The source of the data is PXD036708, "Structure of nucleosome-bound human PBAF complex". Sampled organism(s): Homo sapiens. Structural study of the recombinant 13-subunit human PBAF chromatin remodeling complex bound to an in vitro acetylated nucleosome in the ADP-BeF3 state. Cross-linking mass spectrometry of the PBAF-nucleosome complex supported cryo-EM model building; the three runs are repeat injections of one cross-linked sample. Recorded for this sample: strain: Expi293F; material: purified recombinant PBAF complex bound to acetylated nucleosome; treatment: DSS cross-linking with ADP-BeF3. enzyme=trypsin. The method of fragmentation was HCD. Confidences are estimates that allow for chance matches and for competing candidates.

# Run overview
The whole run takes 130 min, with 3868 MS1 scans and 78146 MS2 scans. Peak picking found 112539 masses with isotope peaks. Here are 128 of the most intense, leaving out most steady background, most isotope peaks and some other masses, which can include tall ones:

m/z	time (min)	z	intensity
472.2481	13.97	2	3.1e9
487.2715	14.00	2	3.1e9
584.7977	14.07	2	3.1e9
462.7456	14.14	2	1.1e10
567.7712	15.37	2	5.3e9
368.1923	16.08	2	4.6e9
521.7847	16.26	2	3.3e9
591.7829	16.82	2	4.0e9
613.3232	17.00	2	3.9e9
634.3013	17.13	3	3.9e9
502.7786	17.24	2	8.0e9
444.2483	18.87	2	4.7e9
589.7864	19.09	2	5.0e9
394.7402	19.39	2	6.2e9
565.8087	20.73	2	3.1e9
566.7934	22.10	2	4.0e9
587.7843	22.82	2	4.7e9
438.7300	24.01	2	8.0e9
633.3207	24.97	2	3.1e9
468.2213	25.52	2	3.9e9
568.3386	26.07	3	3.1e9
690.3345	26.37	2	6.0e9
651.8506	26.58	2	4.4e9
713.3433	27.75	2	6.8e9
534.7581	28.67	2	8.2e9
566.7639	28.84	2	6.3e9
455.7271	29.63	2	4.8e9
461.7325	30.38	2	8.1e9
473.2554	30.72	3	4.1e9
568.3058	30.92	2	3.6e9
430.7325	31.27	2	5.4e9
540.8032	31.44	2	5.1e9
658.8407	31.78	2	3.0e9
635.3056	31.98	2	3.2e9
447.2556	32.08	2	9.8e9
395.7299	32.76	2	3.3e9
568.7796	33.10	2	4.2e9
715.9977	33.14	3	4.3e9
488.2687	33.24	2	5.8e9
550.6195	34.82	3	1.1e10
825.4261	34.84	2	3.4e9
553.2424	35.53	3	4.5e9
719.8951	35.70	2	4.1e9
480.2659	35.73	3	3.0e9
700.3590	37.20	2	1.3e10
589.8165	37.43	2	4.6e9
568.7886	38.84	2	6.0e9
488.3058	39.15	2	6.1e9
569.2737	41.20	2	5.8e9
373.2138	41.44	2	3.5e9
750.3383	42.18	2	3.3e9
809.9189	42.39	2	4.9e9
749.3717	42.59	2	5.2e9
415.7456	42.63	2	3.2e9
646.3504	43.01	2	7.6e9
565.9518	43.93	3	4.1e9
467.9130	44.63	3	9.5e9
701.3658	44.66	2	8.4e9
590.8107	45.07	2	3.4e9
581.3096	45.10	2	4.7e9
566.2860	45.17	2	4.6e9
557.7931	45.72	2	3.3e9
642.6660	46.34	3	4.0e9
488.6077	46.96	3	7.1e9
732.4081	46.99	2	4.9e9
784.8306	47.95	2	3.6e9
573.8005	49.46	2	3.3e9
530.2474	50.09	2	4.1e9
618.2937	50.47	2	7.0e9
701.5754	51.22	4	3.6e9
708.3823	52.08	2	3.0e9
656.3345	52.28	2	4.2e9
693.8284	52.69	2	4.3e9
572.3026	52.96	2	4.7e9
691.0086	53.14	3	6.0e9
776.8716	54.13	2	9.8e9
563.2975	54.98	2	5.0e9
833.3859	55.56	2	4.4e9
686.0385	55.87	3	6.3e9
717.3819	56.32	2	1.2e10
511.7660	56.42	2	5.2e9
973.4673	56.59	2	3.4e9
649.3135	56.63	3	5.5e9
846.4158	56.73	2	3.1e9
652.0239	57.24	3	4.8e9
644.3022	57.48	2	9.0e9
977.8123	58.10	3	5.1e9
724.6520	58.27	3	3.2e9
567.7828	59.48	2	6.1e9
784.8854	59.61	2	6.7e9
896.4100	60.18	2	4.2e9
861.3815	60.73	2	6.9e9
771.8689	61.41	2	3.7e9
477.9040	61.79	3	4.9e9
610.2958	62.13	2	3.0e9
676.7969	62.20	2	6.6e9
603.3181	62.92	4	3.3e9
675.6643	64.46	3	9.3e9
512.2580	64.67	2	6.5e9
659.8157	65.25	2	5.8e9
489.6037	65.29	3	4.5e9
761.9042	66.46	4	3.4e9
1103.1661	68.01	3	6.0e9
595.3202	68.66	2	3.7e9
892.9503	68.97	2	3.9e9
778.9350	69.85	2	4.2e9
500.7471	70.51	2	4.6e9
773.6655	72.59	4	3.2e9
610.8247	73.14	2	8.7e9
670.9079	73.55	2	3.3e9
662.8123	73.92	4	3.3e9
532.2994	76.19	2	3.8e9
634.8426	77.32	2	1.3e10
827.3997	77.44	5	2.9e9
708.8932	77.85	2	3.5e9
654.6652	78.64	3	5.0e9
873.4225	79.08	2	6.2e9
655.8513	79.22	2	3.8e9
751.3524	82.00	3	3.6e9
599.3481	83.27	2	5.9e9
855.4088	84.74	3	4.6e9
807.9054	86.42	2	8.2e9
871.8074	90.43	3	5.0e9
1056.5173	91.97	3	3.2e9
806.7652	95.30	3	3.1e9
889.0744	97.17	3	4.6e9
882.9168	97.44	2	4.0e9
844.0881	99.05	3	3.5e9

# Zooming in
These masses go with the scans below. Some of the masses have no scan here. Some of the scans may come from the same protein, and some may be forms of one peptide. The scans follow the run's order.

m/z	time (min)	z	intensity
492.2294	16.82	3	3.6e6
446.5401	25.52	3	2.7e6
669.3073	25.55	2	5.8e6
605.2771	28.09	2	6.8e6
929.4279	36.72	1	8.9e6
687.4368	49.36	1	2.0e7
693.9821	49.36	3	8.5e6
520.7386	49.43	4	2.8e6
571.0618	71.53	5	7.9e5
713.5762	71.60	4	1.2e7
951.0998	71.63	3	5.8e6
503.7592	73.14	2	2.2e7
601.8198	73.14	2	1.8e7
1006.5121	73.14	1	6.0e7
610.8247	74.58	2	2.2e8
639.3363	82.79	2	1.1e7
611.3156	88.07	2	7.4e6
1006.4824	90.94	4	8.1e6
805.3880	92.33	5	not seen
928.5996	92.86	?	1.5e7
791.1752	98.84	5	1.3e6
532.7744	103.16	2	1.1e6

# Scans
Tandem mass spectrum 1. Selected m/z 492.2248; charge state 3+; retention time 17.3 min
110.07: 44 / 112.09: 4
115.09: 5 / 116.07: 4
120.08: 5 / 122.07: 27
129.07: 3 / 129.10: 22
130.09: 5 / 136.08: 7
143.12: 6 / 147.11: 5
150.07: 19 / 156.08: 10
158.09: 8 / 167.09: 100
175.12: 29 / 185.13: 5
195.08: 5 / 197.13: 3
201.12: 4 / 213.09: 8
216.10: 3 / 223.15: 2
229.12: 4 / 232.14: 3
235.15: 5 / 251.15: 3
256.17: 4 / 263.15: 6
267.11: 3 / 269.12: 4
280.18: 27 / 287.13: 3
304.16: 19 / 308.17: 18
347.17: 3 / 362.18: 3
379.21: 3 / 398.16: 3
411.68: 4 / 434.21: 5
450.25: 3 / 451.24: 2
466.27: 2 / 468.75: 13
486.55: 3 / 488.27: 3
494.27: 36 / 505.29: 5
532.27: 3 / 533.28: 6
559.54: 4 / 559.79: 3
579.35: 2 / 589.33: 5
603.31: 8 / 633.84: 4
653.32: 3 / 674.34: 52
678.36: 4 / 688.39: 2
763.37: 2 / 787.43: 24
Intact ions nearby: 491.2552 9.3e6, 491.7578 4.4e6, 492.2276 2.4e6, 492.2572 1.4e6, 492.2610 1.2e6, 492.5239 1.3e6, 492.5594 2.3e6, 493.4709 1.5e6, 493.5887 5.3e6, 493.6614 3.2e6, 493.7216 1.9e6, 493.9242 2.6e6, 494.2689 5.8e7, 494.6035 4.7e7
Explained peaks: none
Candidates, best first: unknown

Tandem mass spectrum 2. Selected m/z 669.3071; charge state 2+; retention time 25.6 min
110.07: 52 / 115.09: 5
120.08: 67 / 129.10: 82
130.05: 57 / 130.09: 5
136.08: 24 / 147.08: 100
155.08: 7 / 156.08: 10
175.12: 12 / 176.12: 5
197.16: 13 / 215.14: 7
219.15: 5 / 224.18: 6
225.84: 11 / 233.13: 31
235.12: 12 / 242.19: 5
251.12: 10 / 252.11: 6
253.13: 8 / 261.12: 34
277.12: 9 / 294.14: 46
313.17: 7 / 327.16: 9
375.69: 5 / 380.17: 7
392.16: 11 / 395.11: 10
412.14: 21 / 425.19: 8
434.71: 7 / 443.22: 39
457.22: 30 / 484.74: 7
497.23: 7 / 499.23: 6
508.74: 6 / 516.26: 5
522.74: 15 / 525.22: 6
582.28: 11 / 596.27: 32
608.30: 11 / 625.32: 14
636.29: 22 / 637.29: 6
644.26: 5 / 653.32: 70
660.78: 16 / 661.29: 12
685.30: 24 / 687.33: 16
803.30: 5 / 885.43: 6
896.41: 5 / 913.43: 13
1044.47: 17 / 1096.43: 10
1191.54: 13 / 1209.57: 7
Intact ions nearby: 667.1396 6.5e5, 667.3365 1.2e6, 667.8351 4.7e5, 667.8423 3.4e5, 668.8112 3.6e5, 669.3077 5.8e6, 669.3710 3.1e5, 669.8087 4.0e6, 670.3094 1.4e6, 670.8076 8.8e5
Explained peaks: 110.07 H immonium, 120.08 F immonium, 130.05 y1-NH3, 136.08 Y immonium, 147.08 y1, 224.18 b2-H2O, 233.13 internal-PY-CO, 235.12 internal-HP, 242.19 b2, 252.11 internal-NH, 261.12 internal-PY, 277.12 y2-NH3, 294.14 y2, 327.16 b5 2+, 375.69 b6 2+, 392.16 internal-PYM, 412.14 internal-C(cam)NH, 425.19 y3, 457.22 b7 2+, 499.23 b4-NH3, 516.26 b4, 522.74 b8 2+, 525.22 internal-IC(cam)NH, 596.27 b9 2+, 625.32 a5, 636.29 b5-NH3, 653.32 b5, 660.78 precursor-NH3 2+, 685.30 y5, 885.43 a7, 896.41 b7-NH3, 913.43 b7, 1044.47 b8, 1096.43 y8, 1191.54 b9
Candidates, best first:
#1 KIC(cam)NHPYMFQ - 99%
Protein: SWI/SNF-related matrix-associated actin-dependent regulator of chromatin subfamily A member 4 (SMARCA4, P51532) (or a close relative)

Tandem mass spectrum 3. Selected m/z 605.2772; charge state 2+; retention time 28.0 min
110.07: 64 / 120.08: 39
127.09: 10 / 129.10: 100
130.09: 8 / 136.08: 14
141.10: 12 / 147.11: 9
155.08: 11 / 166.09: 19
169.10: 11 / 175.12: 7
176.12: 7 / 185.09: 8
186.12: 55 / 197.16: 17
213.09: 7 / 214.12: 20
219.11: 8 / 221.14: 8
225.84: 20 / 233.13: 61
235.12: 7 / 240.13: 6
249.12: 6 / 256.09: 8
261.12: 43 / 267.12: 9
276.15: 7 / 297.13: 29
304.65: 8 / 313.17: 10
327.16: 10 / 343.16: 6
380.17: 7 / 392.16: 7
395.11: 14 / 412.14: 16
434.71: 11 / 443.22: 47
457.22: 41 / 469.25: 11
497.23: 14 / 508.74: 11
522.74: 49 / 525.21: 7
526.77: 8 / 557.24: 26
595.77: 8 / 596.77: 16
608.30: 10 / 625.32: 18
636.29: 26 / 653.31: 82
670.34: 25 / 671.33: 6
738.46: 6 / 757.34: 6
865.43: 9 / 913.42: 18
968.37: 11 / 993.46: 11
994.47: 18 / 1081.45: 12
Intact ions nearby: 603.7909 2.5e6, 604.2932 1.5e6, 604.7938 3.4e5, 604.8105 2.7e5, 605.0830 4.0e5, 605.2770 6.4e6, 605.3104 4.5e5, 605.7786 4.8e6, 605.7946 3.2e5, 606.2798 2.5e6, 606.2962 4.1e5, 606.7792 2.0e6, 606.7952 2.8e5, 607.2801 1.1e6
Relative to scan 2, the neutral mass is about 128.06 Da lighter. The peaks in common include that scan's b5, b5 2+, b7, b7 2+ and b8 2+. Moved by the same mass: scan 2's y2 to 166.09 (y1 here), y3 to 297.13 (y2 here), y5 to 557.24 (y4 here), y8 to 968.37 (y7 here).
Explained peaks: 110.07 H immonium, 120.08 F immonium, 136.08 Y immonium, 166.09 y1, 297.13 y2, 327.16 b5 2+, 392.16 internal-PYM, 412.14 internal-C(cam)NH, 457.22 b7 2+, 522.74 b8 2+, 557.24 y4, 596.77 precursor-NH3 2+, 625.32 a5, 636.29 b5-NH3, 653.31 b5, 913.42 b7, 968.37 y7, 1081.45 y8
Candidates, best first:
#1 KIC(cam)NHPYMF - 98%
Protein: SWI/SNF-related matrix-associated actin-dependent regulator of chromatin subfamily A member 4 (SMARCA4, P51532) (or a close relative)

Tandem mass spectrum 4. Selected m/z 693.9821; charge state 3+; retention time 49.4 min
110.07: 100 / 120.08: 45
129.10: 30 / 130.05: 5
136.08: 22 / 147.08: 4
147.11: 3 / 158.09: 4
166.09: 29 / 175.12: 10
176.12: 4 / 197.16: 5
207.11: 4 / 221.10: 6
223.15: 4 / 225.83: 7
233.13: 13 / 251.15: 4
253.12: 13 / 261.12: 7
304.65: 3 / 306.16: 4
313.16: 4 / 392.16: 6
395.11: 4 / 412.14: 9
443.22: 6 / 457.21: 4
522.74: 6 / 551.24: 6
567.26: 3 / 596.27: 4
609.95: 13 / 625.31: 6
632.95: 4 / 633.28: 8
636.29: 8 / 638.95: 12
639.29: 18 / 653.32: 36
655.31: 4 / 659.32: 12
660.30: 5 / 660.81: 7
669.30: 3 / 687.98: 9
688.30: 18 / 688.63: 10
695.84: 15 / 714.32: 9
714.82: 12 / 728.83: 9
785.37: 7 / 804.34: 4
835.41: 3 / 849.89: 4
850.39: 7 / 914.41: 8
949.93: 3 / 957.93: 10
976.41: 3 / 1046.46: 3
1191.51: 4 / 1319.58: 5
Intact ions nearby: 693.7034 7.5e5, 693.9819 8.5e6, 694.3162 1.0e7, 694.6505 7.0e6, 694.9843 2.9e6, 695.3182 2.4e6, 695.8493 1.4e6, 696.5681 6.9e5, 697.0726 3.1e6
Relative to scan 2, the neutral mass is about 742.32 Da heavier. Shared peaks include scan 2's b5, b7 2+, b8 2+ and b9 2+.
Explained peaks: 110.07 H immonium, 120.08 F immonium, 136.08 Y immonium, 166.09 y1, 223.15 internal-HI-CO, 233.13 internal-PY-CO, 251.15 internal-HI, 253.12 y2, 261.12 internal-PY, 392.16 internal-PYM, 412.14 internal-C(cam)NH, 457.21 b7 2+, 522.74 b8 2+, 596.27 b9 2+, 636.29 b5-NH3, 653.32 b5, 660.30 b10 2+, 660.81 b10 2+ iso1, 687.98 precursor-H2O 3+, 688.30 precursor-NH3 3+, 714.32 y11 2+, 714.82 y11 2+ iso1, 728.83 b11 2+, 785.37 b12 2+, 849.89 b13 2+, 850.39 b13 2+ iso1, 914.41 b14 2+, 957.93 b15 2+, 976.41 y15 2+, 1319.58 b10
Candidates, best first:
#1 KIC(cam)NHPYMFQHIEESF - 99%
Protein: SWI/SNF-related matrix-associated actin-dependent regulator of chromatin subfamily A member 4 (SMARCA4, P51532) (or a close relative)

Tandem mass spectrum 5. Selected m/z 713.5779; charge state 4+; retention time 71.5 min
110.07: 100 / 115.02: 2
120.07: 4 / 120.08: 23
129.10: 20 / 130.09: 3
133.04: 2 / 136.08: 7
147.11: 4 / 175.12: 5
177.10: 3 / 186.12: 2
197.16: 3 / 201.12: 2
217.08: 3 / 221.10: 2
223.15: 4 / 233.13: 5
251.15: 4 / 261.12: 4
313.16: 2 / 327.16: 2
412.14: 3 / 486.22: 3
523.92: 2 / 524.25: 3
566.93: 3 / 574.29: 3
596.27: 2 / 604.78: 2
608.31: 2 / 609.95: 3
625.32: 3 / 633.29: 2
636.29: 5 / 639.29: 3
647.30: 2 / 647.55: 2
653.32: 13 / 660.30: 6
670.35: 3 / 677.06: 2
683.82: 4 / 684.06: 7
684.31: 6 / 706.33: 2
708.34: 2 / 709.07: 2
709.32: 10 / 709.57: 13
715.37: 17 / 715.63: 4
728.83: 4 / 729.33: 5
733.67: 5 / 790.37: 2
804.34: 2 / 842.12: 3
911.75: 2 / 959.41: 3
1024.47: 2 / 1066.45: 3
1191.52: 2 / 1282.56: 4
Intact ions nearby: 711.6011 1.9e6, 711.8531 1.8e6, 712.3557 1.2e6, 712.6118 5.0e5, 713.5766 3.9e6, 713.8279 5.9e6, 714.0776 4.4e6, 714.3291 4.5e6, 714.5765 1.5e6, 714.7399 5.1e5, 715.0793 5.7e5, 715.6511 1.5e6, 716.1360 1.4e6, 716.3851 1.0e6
Compared with scan 4, this peptide measures about 771.36 Da heavier. Recurring here: scan 4's b5, b9 2+, b10 2+ and b11 2+. Shifted by that mass: scan 4's y2 to 1024.47 (y9 here).
Explained peaks: 110.07 H immonium, 120.07 y1, 120.08 F immonium, 133.04 C(cam) immonium, 136.08 Y immonium, 217.08 internal-ES, 223.15 internal-HI-CO, 233.13 internal-PY-CO, 251.15 internal-HI, 261.12 internal-PY, 327.16 b5 2+, 412.14 internal-C(cam)NH, 486.22 b11 3+, 523.92 b12 3+, 524.25 b12 3+ iso1, 566.93 b13 3+, 574.29 y5, 596.27 b9 2+, 609.95 b14 3+, 625.32 a5, 636.29 b5-NH3, 653.32 b5, 660.30 b10 2+, 709.07 precursor-H2O 4+, 709.32 precursor-NH3 4+, 709.57 precursor-NH3 4+ iso1, 728.83 b11 2+, 729.33 b11 2+ iso1, 733.67 y18 3+, 790.37 y7, 1024.47 y9, 1282.56 y11
Candidates, best first:
#1 KIC(cam)NHPYMFQHIEESFSEHLGFT - 90%
Protein: SWI/SNF-related matrix-associated actin-dependent regulator of chromatin subfamily A member 4 (SMARCA4, P51532)

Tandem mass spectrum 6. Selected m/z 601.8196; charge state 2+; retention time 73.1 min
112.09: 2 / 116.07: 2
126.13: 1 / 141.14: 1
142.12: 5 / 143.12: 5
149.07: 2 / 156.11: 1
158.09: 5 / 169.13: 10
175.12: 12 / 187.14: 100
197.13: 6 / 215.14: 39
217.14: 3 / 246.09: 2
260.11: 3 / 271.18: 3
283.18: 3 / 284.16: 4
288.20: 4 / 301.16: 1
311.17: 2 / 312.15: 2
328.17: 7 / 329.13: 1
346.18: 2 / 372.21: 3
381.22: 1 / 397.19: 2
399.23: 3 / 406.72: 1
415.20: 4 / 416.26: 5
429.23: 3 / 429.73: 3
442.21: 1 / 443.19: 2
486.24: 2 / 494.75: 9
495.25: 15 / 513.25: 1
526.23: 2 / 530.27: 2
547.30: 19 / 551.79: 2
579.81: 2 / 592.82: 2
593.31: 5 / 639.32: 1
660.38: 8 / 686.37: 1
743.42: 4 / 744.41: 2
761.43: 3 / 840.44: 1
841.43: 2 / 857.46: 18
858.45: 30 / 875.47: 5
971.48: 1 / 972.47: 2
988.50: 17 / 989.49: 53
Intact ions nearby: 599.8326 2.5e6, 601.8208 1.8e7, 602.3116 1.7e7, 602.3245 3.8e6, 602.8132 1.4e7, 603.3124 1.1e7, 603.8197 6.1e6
Explained peaks: none
Candidates, best first: no confident match

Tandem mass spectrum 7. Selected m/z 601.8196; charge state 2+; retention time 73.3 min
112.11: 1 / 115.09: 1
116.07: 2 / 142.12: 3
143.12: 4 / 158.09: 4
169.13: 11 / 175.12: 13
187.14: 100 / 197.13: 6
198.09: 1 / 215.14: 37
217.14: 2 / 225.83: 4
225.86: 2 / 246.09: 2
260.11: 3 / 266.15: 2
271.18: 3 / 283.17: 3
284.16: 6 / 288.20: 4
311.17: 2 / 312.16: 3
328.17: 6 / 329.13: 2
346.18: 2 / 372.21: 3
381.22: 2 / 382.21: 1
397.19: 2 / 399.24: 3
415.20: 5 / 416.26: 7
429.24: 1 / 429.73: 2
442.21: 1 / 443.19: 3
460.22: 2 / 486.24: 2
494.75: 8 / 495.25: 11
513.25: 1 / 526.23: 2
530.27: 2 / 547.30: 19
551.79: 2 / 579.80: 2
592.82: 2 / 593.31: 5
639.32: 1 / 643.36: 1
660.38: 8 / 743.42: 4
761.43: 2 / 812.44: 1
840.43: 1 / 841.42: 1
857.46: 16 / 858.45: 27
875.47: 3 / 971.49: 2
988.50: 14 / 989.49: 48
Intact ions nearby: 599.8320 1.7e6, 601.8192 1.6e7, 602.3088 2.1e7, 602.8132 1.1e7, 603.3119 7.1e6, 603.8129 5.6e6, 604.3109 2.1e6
Explained peaks: 158.09 y1-NH3, 175.12 y1, 187.14 a2, 197.13 b2-H2O, 198.09 internal-NT(-h2o), 215.14 b2, 246.09 internal-MN, 260.11 internal-MQ, 271.18 y2-NH3, 288.20 y2, 311.17 internal-NT(-h2o)I, 328.17 b3-H2O, 329.13 internal-MNT(-h2o), 346.18 b3, 372.21 y6 2+, 399.24 y3-NH3, 416.26 y3, 429.24 y7 2+, 442.21 b4-H2O, 443.19 b4-NH3, 460.22 b4, 486.24 y8-NH3 2+, 494.75 y8 2+, 526.23 b5-NH3, 530.27 y4-NH3, 547.30 y4, 592.82 precursor-H2O 2+, 593.31 precursor-NH3 2+, 639.32 b6-NH3, 643.36 y5-NH3, 660.38 y5, 743.42 y6, 840.43 y7-NH3, 857.46 y7, 988.50 y8
Candidates, best first:
#1 TLMNT(-h2o)IMQLR - 90%
Protein: SWI/SNF-related matrix-associated actin-dependent regulator of chromatin subfamily A member 4 (SMARCA4, P51532) (or a close relative)

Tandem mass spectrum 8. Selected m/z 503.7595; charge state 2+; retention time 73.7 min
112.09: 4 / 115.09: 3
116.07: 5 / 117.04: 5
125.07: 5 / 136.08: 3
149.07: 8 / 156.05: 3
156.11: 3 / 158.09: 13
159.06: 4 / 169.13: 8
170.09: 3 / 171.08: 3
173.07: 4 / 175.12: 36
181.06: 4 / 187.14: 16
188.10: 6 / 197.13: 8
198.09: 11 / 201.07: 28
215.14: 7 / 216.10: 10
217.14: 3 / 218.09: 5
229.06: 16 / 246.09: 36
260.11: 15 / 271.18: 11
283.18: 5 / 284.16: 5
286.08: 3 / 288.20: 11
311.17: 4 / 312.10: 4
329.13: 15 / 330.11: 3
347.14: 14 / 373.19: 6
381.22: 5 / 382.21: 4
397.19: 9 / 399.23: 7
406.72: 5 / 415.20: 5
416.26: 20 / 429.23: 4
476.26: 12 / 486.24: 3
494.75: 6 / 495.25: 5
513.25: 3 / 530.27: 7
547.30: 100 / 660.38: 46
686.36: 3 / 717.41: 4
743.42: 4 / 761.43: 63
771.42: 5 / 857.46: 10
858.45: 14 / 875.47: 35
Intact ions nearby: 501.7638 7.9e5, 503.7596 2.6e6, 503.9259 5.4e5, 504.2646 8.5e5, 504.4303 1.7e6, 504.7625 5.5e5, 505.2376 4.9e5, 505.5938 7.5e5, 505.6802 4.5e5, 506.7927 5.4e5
Compared with scan 7, the neutral mass is about 196.12 Da lighter. The two peak together, so the shorter may have broken off the longer in the ion source. Shared peaks include that scan's y1, y2, y3, y4 and y5.
Explained peaks: 112.09 R-NH3 immonium, 158.09 y1-NH3, 175.12 y1, 187.14 internal-TI-CO, 188.10 internal-NT-CO, 197.13 internal-TI-H2O, 198.09 internal-NT-H2O, 215.14 internal-TI, 216.10 internal-NT, 218.09 a2, 229.06 b2-NH3, 246.09 b2, 260.11 internal-MQ, 271.18 y2-NH3, 288.20 y2, 329.13 b3-H2O, 330.11 b3-NH3, 347.14 b3, 373.19 internal-IMQ, 381.22 y6 2+, 399.23 y3-NH3, 416.26 y3, 429.23 y7-H2O 2+, 494.75 precursor-H2O 2+, 495.25 precursor-NH3 2+, 530.27 y4-NH3, 547.30 y4, 660.38 y5, 743.42 y6-H2O, 761.43 y6, 857.46 y7-H2O, 858.45 y7-NH3, 875.47 y7
Candidates, best first:
#1 MNTIMQLR - 99%
Protein: SWI/SNF-related matrix-associated actin-dependent regulator of chromatin subfamily A member 4 (SMARCA4, P51532) (or a close relative)

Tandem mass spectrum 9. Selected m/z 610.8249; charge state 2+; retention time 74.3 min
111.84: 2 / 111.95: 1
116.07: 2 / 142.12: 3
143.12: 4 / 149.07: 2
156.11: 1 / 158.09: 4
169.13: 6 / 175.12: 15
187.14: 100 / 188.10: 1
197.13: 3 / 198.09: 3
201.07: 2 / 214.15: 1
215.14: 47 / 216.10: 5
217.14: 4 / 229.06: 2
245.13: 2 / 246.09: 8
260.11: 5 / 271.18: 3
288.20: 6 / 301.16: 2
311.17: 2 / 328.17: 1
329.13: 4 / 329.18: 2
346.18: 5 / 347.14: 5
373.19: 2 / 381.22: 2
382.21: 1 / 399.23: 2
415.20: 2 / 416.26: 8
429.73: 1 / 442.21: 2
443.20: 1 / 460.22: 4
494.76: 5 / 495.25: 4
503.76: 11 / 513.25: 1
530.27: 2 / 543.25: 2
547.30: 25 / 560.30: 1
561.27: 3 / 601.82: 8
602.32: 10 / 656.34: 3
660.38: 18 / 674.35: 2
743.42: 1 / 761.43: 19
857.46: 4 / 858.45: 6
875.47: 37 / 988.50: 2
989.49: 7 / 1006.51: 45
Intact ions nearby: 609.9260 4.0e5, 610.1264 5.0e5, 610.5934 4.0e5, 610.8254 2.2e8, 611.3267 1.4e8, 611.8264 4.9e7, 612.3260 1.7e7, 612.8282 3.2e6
Against scan 7, the neutral mass is about 18.01 Da heavier. Shared peaks include scan 7's b2, b3, b4, y1, y2, y3, y4 and y5. Shifted by that mass, divided by the ion's charge: that scan's y6 to 761.43, y6 2+ to 381.22, y7 to 875.47, y8 to 1006.51, y8 2+ to 503.76.
Explained peaks: 158.09 y1-NH3, 175.12 y1, 187.14 a2, 188.10 internal-NT-CO, 197.13 b2-H2O, 198.09 internal-NT-H2O, 215.14 b2, 216.10 internal-NT, 217.14 internal-LM-CO, 245.13 internal-LM, 246.09 internal-MN, 260.11 internal-MQ, 271.18 y2-NH3, 288.20 y2, 311.17 internal-NTI-H2O, 328.17 b3-H2O, 329.13 internal-MNT-H2O, 329.18 internal-NTI, 346.18 b3, 347.14 internal-MNT, 373.19 internal-IMQ, 381.22 y6 2+, 399.23 y3-NH3, 416.26 y3, 442.21 b4-H2O, 443.20 b4-NH3, 460.22 b4, 494.76 y8-H2O 2+, 495.25 y8-NH3 2+, 503.76 y8 2+, 530.27 y4-NH3, 543.25 b5-H2O, 547.30 y4, 560.30 y9 2+, 561.27 b5, 601.82 precursor-H2O 2+, 602.32 precursor-NH3 2+, 656.34 b6-H2O, 660.38 y5, 674.35 b6, 743.42 y6-H2O, 761.43 y6, 857.46 y7-H2O, 858.45 y7-NH3, 875.47 y7, 988.50 y8-H2O, 989.49 y8-NH3, 1006.51 y8
Candidates, best first:
#1 TLMNTIMQLR - 99%
Protein: SWI/SNF-related matrix-associated actin-dependent regulator of chromatin subfamily A member 4 (SMARCA4, P51532) (or a close relative)

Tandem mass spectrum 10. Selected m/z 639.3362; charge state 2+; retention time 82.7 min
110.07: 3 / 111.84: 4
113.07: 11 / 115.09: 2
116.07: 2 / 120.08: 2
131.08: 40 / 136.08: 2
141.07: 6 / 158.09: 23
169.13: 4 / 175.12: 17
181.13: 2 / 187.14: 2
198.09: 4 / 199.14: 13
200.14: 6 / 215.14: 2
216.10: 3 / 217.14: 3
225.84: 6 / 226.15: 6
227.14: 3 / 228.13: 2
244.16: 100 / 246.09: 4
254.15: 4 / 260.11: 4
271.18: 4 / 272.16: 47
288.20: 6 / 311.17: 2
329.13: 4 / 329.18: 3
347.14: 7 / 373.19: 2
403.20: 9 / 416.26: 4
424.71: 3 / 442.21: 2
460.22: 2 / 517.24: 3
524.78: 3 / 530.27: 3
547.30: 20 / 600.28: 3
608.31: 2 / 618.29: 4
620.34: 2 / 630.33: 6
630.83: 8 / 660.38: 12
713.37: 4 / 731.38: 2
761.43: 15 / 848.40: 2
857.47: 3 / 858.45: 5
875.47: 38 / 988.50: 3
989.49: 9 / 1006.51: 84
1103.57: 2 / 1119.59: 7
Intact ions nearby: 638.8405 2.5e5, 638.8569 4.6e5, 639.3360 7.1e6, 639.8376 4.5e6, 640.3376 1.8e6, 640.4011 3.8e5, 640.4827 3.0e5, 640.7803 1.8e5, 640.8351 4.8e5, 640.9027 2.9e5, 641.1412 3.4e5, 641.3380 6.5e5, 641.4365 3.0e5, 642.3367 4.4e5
Relative to scan 9, the neutral mass is about 57.02 Da heavier. Recurring here: that scan's y1, y2, y3, y4, y5, y6, y7 and y8. Shifted by that mass: that scan's b2 to 272.16, b3 to 403.20, b4 to 517.24, b5 to 618.29, b6 to 731.38.
Explained peaks: 131.08 a1, 158.09 y1-NH3, 175.12 y1, 187.14 internal-TI-CO, 198.09 internal-NT-H2O, 215.14 internal-TI, 216.10 internal-NT, 244.16 a2, 246.09 internal-MN, 254.15 b2-H2O, 260.11 internal-MQ, 271.18 y2-NH3, 272.16 b2, 288.20 y2, 311.17 internal-NTI-H2O, 329.13 internal-MNT-H2O, 329.18 internal-NTI, 347.14 internal-MNT, 373.19 internal-IMQ, 403.20 b3, 416.26 y3, 460.22 internal-LMNT, 517.24 b4, 530.27 y4-NH3, 547.30 y4, 600.28 b5-H2O, 618.29 b5, 630.33 precursor-H2O 2+, 630.83 precursor-NH3 2+, 660.38 y5, 713.37 b6-H2O, 731.38 b6, 761.43 y6, 857.47 y7-H2O, 858.45 y7-NH3, 875.47 y7, 988.50 y8-H2O, 989.49 y8-NH3, 1006.51 y8, 1103.57 b9, 1119.59 y9
Candidates, best first:
#1 (cam)-TLMNTIMQLR - 80%
Protein: SWI/SNF-related matrix-associated actin-dependent regulator of chromatin subfamily A member 4 (SMARCA4, P51532) (or a close relative), if the peptide is right

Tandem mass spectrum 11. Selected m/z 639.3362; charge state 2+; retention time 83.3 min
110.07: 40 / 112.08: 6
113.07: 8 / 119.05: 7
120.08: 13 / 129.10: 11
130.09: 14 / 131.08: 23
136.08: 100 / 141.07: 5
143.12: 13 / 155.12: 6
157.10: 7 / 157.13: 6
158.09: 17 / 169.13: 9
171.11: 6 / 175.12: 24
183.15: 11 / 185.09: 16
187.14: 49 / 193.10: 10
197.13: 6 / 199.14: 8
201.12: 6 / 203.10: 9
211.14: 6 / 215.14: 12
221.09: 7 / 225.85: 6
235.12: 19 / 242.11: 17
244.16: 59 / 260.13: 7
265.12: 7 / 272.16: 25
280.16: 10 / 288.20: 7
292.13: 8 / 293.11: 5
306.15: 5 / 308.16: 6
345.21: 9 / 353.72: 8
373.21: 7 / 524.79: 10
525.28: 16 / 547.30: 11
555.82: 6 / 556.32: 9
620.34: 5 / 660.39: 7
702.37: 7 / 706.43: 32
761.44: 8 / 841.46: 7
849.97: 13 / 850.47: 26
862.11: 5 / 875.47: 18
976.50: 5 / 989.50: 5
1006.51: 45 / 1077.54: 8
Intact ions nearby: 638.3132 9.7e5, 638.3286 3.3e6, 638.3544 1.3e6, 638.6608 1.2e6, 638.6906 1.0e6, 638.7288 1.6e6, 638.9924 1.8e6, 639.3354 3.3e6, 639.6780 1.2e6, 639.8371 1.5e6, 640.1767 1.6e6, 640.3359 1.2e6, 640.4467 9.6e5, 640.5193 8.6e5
Against scan 9, the neutral mass is about 57.02 Da heavier. Shared peaks include that scan's y1, y2, y4, y5, y6, y7 and y8. Shifted by that mass: scan 9's b2 to 272.16.
Explained peaks: 131.08 a1, 158.09 y1-NH3, 175.12 y1, 244.16 a2, 272.16 b2, 288.20 y2, 547.30 y4, 660.39 y5, 761.44 y6, 875.47 y7, 989.50 y8-NH3, 1006.51 y8
Candidates, best first:
#1 (cam)-TLMNTIMQLR - 55%
Protein: SWI/SNF-related matrix-associated actin-dependent regulator of chromatin subfamily A member 4 (SMARCA4, P51532) (or a close relative), if the peptide is right

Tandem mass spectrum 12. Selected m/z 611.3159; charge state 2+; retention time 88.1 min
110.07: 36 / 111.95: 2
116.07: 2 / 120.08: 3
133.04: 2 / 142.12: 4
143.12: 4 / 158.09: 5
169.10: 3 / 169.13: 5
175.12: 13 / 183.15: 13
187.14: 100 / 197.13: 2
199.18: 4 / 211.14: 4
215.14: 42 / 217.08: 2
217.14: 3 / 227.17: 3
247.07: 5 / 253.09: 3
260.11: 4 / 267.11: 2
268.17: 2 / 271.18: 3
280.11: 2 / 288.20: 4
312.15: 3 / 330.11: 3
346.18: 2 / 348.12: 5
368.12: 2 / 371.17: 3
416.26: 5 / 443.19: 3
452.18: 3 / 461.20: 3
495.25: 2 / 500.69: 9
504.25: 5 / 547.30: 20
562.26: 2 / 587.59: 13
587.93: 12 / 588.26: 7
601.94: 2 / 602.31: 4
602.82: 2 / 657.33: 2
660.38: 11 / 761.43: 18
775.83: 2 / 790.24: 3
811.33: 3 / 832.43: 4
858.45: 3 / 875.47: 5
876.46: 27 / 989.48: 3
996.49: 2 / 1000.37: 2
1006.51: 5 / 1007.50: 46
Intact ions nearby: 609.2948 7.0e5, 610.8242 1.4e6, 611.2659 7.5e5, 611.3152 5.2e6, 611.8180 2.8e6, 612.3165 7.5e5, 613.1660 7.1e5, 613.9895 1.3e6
Compared with scan 9, the neutral mass is about 0.98 Da heavier. The peaks in common include that scan's b2, b3, y1, y2, y3, y4, y5 and y6. Shifted by that mass, divided by the ion's charge: that scan's b4 to 461.20, b5 to 562.26, y7 to 876.46, y8 to 1007.50, y8 2+ to 504.25.
Explained peaks: 158.09 y1-NH3, 175.12 y1, 187.14 a2, 197.13 b2-H2O, 215.14 b2, 217.08 internal-N(deam)T, 247.07 internal-MN(deam), 260.11 internal-MQ, 271.18 y2-NH3, 288.20 y2, 330.11 internal-MN(deam)T-H2O, 346.18 b3, 348.12 internal-MN(deam)T, 416.26 y3, 443.19 b4-H2O, 461.20 b4, 495.25 y8-H2O 2+, 504.25 y8 2+, 547.30 y4, 562.26 b5, 602.31 precursor-H2O 2+, 657.33 b6-H2O, 660.38 y5, 761.43 y6, 858.45 y7-H2O, 876.46 y7, 989.48 y8-H2O, 1007.50 y8
Candidates, best first:
#1 TLMN(deam)TIMQLR - 99%
Protein: SWI/SNF-related matrix-associated actin-dependent regulator of chromatin subfamily A member 4 (SMARCA4, P51532) (or a close relative)

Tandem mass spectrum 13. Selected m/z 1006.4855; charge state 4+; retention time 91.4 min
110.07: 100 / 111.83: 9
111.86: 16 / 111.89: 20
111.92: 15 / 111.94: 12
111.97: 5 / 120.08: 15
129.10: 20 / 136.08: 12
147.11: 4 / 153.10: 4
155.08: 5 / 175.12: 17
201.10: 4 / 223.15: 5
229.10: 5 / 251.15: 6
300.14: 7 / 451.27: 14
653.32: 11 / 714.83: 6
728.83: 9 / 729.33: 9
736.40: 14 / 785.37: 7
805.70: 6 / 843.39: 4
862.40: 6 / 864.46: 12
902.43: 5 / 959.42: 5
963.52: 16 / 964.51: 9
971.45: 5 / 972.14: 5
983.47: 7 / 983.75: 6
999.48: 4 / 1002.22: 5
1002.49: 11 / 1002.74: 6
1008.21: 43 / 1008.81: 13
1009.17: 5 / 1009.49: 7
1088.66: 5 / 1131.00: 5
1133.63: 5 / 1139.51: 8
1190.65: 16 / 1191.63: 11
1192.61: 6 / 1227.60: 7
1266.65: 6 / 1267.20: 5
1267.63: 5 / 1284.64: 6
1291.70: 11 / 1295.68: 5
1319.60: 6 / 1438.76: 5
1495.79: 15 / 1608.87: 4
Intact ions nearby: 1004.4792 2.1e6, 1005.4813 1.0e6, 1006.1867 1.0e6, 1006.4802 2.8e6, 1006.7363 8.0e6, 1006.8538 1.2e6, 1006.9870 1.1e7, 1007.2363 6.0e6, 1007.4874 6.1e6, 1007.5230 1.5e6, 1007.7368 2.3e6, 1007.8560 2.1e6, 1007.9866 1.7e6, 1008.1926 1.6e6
Relative to scan 5, this peptide measures about 1171.63 Da heavier. The peaks in common include that scan's b5 and b11 2+. Shifted by that mass: that scan's y1 to 1291.70 (y12 here).
Explained peaks: 110.07 H immonium, 120.08 F immonium, 136.08 Y immonium, 175.12 y1, 223.15 internal-HI-CO, 251.15 internal-HI, 451.27 y3, 653.32 b5, 728.83 b11 2+, 729.33 b11 2+ iso1, 736.40 y6, 785.37 b12 2+, 805.70 b19 3+, 843.39 b20 3+, 862.40 b21 3+, 864.46 y7, 963.52 y8, 1002.22 precursor-NH3 4+, 1131.00 b18-NH3 2+, 1133.63 y10, 1139.51 b18 2+, 1190.65 y11, 1227.60 y22 2+, 1291.70 y12, 1319.60 b10, 1438.76 y13, 1495.79 y14, 1608.87 y15
Candidates, best first:
#1 KIC(cam)NHPYMFQHIEESFSEHLGFTGGIVQGLDLYR - 90%
Protein: SWI/SNF-related matrix-associated actin-dependent regulator of chromatin subfamily A member 4 (SMARCA4, P51532)

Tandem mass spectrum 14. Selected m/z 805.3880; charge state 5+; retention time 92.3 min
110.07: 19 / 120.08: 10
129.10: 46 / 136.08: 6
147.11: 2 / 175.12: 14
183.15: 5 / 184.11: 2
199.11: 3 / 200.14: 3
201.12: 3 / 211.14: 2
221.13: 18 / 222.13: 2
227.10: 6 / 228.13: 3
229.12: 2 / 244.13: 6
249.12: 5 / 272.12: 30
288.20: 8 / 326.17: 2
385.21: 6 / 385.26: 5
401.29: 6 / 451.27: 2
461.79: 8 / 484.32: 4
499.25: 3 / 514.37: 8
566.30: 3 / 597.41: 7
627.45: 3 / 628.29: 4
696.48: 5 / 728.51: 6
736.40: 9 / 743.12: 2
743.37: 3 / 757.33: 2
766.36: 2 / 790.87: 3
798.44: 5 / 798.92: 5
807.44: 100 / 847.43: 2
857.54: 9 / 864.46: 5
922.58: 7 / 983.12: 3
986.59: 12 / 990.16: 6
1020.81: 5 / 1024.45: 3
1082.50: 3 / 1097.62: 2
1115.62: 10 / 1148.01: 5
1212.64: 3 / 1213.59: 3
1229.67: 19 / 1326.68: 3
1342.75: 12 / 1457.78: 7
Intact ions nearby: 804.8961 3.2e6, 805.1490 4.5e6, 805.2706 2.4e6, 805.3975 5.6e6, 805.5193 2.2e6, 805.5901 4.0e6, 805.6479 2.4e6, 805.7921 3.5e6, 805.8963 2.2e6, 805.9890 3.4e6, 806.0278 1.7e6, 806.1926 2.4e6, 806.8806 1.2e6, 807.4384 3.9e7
Same neutral mass as scan 13, at another charge. Shared peaks include scan 13's y1, y3, y6 and y7.
Explained peaks: 110.07 H immonium, 120.08 F immonium, 136.08 Y immonium, 175.12 y1, 451.27 y3, 566.30 y4, 736.40 y6, 847.43 y7-NH3, 864.46 y7, 983.12 b25 3+, 1020.81 b26 3+, 1115.62 y10-H2O
Candidates, best first:
#1 KIC(cam)NHPYMFQHIEESFSEHLGFTGGIVQGLDLYR - 60%
Protein: SWI/SNF-related matrix-associated actin-dependent regulator of chromatin subfamily A member 4 (SMARCA4, P51532), if the peptide is right
Probably mixed in: TFPLC(cam)FDDHDPAVIHENASQPEVLVPIR (4+, m/z 804.90): 249.12 b2, 288.20 y2, 385.26 y3, 484.32 y4, 597.41 y5, 696.48 y6, 766.36 b6, 922.58 y8

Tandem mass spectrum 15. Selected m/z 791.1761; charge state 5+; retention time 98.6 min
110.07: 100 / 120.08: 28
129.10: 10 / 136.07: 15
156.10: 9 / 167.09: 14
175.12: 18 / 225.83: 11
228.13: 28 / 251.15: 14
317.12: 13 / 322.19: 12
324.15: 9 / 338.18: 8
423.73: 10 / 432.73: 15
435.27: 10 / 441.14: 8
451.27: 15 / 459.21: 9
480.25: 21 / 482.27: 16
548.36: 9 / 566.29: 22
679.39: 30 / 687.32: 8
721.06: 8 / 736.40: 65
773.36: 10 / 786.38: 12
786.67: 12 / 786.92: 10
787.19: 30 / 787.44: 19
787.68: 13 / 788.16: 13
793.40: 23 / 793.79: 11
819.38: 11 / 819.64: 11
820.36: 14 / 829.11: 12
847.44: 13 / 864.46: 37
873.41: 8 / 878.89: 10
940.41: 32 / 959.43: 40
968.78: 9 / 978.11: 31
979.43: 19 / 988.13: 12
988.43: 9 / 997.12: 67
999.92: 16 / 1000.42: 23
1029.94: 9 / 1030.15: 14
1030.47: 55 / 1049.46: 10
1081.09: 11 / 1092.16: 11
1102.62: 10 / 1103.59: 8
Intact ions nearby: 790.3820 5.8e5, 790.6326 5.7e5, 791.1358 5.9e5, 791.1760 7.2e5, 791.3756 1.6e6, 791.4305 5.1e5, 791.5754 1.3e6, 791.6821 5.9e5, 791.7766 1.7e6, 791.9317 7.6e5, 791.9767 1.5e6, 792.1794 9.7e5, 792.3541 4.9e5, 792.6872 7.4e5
Explained peaks: 110.07 H immonium, 120.08 F immonium, 136.07 Y immonium, 175.12 y1, 228.13 internal-VQ, 251.15 internal-HI, 338.18 y2, 423.73 y7-H2O 2+, 432.73 y7 2+, 451.27 y3, 459.21 internal-IEES, 482.27 y8 2+, 566.29 y4, 736.40 y6, 847.44 y7-NH3, 864.46 y7, 878.89 b13 2+, 940.41 b23 3+, 959.43 b24 3+, 997.12 b25 3+
Candidates, best first:
#1 (cam)-IC(cam)NHPYMFQHIEESFSEHLGFTGGIVQGLDLYR - 15%
#2 IC(cam)NH(cam)PYMFQHIEESFSEHLGFTGGIVQGLDLYR - 5%
#3 IC(cam)NHPYMFQH(cam)IEESFSEHLGFTGGIVQGLDLYR - 5%
Too few site-determining ions to place the modification firmly.
Protein: SWI/SNF-related matrix-associated actin-dependent regulator of chromatin subfamily A member 4 (SMARCA4, P51532), if the peptide is right

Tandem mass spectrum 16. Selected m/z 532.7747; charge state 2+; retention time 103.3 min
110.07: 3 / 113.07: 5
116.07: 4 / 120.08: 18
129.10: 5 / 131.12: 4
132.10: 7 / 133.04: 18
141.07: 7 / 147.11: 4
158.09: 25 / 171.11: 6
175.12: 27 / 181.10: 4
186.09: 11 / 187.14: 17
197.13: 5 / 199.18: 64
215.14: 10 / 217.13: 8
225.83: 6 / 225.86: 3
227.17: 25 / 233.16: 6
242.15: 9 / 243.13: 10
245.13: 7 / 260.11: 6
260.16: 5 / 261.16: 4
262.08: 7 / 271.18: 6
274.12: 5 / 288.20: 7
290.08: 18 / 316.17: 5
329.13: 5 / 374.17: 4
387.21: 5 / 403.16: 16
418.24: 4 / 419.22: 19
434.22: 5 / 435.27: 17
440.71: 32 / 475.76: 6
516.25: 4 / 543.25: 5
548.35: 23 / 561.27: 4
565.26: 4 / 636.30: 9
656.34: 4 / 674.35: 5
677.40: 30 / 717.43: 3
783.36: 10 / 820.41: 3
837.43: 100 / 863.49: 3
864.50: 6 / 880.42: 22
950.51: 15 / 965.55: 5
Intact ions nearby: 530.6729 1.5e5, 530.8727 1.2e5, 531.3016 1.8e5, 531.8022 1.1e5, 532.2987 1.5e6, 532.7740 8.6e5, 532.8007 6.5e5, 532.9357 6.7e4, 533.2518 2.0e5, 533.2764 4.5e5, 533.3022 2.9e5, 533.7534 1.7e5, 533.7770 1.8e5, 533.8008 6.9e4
Compared with scan 9, this peptide measures about 156.10 Da lighter. The peaks in common include scan 9's b2, b5 and b6. Moved by the same mass: that scan's y2 to 132.10 (y1 here), y3 to 260.16 (y2 here).
Explained peaks: 132.10 y1, 187.14 a2, 197.13 b2-H2O, 215.14 b2, 242.15 y2-H2O, 243.13 y2-NH3, 260.16 y2, 374.17 y3-NH3, 543.25 b5-H2O, 561.27 b5, 656.34 b6-H2O, 674.35 b6
Candidates, best first:
#1 TLMNTIMQL - 90%
Protein: SWI/SNF-related matrix-associated actin-dependent regulator of chromatin subfamily A member 4 (SMARCA4, P51532) (or a close relative)

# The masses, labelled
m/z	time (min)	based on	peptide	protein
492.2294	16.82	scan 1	unknown	-
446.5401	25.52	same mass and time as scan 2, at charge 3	KIC(cam)NHPYMFQ	SMARCA4 (or a close relative)
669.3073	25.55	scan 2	KIC(cam)NHPYMFQ	SMARCA4 (or a close relative)
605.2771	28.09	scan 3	KIC(cam)NHPYMF	SMARCA4 (or a close relative)
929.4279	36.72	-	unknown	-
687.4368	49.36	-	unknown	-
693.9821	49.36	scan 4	KIC(cam)NHPYMFQHIEESF	SMARCA4 (or a close relative)
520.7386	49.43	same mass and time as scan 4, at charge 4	KIC(cam)NHPYMFQHIEESF	SMARCA4 (or a close relative)
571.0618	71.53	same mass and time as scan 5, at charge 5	KIC(cam)NHPYMFQHIEESFSEHLGFT	SMARCA4
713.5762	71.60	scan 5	KIC(cam)NHPYMFQHIEESFSEHLGFT	SMARCA4
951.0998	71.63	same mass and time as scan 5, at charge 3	KIC(cam)NHPYMFQHIEESFSEHLGFT	SMARCA4
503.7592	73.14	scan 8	MNTIMQLR	SMARCA4 (or a close relative)
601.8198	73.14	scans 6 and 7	TLMNT(-h2o)IMQLR	SMARCA4 (or a close relative)
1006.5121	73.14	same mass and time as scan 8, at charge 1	MNTIMQLR	SMARCA4 (or a close relative)
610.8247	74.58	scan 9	TLMNTIMQLR	SMARCA4 (or a close relative)
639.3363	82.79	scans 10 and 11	(cam)-TLMNTIMQLR (uncertain)	SMARCA4 (or a close relative), if the peptide is right
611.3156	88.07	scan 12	TLMN(deam)TIMQLR	SMARCA4 (or a close relative)
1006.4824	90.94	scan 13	KIC(cam)NHPYMFQHIEESFSEHLGFTGGIVQGLDLYR	SMARCA4
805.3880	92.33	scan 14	KIC(cam)NHPYMFQHIEESFSEHLGFTGGIVQGLDLYR (uncertain)	SMARCA4, if the peptide is right
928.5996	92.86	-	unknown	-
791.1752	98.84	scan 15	(cam)-IC(cam)NHPYMFQHIEESFSEHLGFTGGIVQGLDLYR (only a guess)	SMARCA4, if the peptide is right
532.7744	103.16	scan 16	TLMNTIMQL	SMARCA4 (or a close relative)

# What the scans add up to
- Scans 2, 3, 4, 5, 7, 8, 9, 12, 13 and 16: 8 peptides of SWI/SNF-related matrix-associated actin-dependent regulator of chromatin subfamily A member 4 (SMARCA4, P51532). These scans cover residues 1034-1077 of its 1647 residues. 6 of the peptides could also come from a close relative. Scans 10, 11, 14 and 15 may belong here too.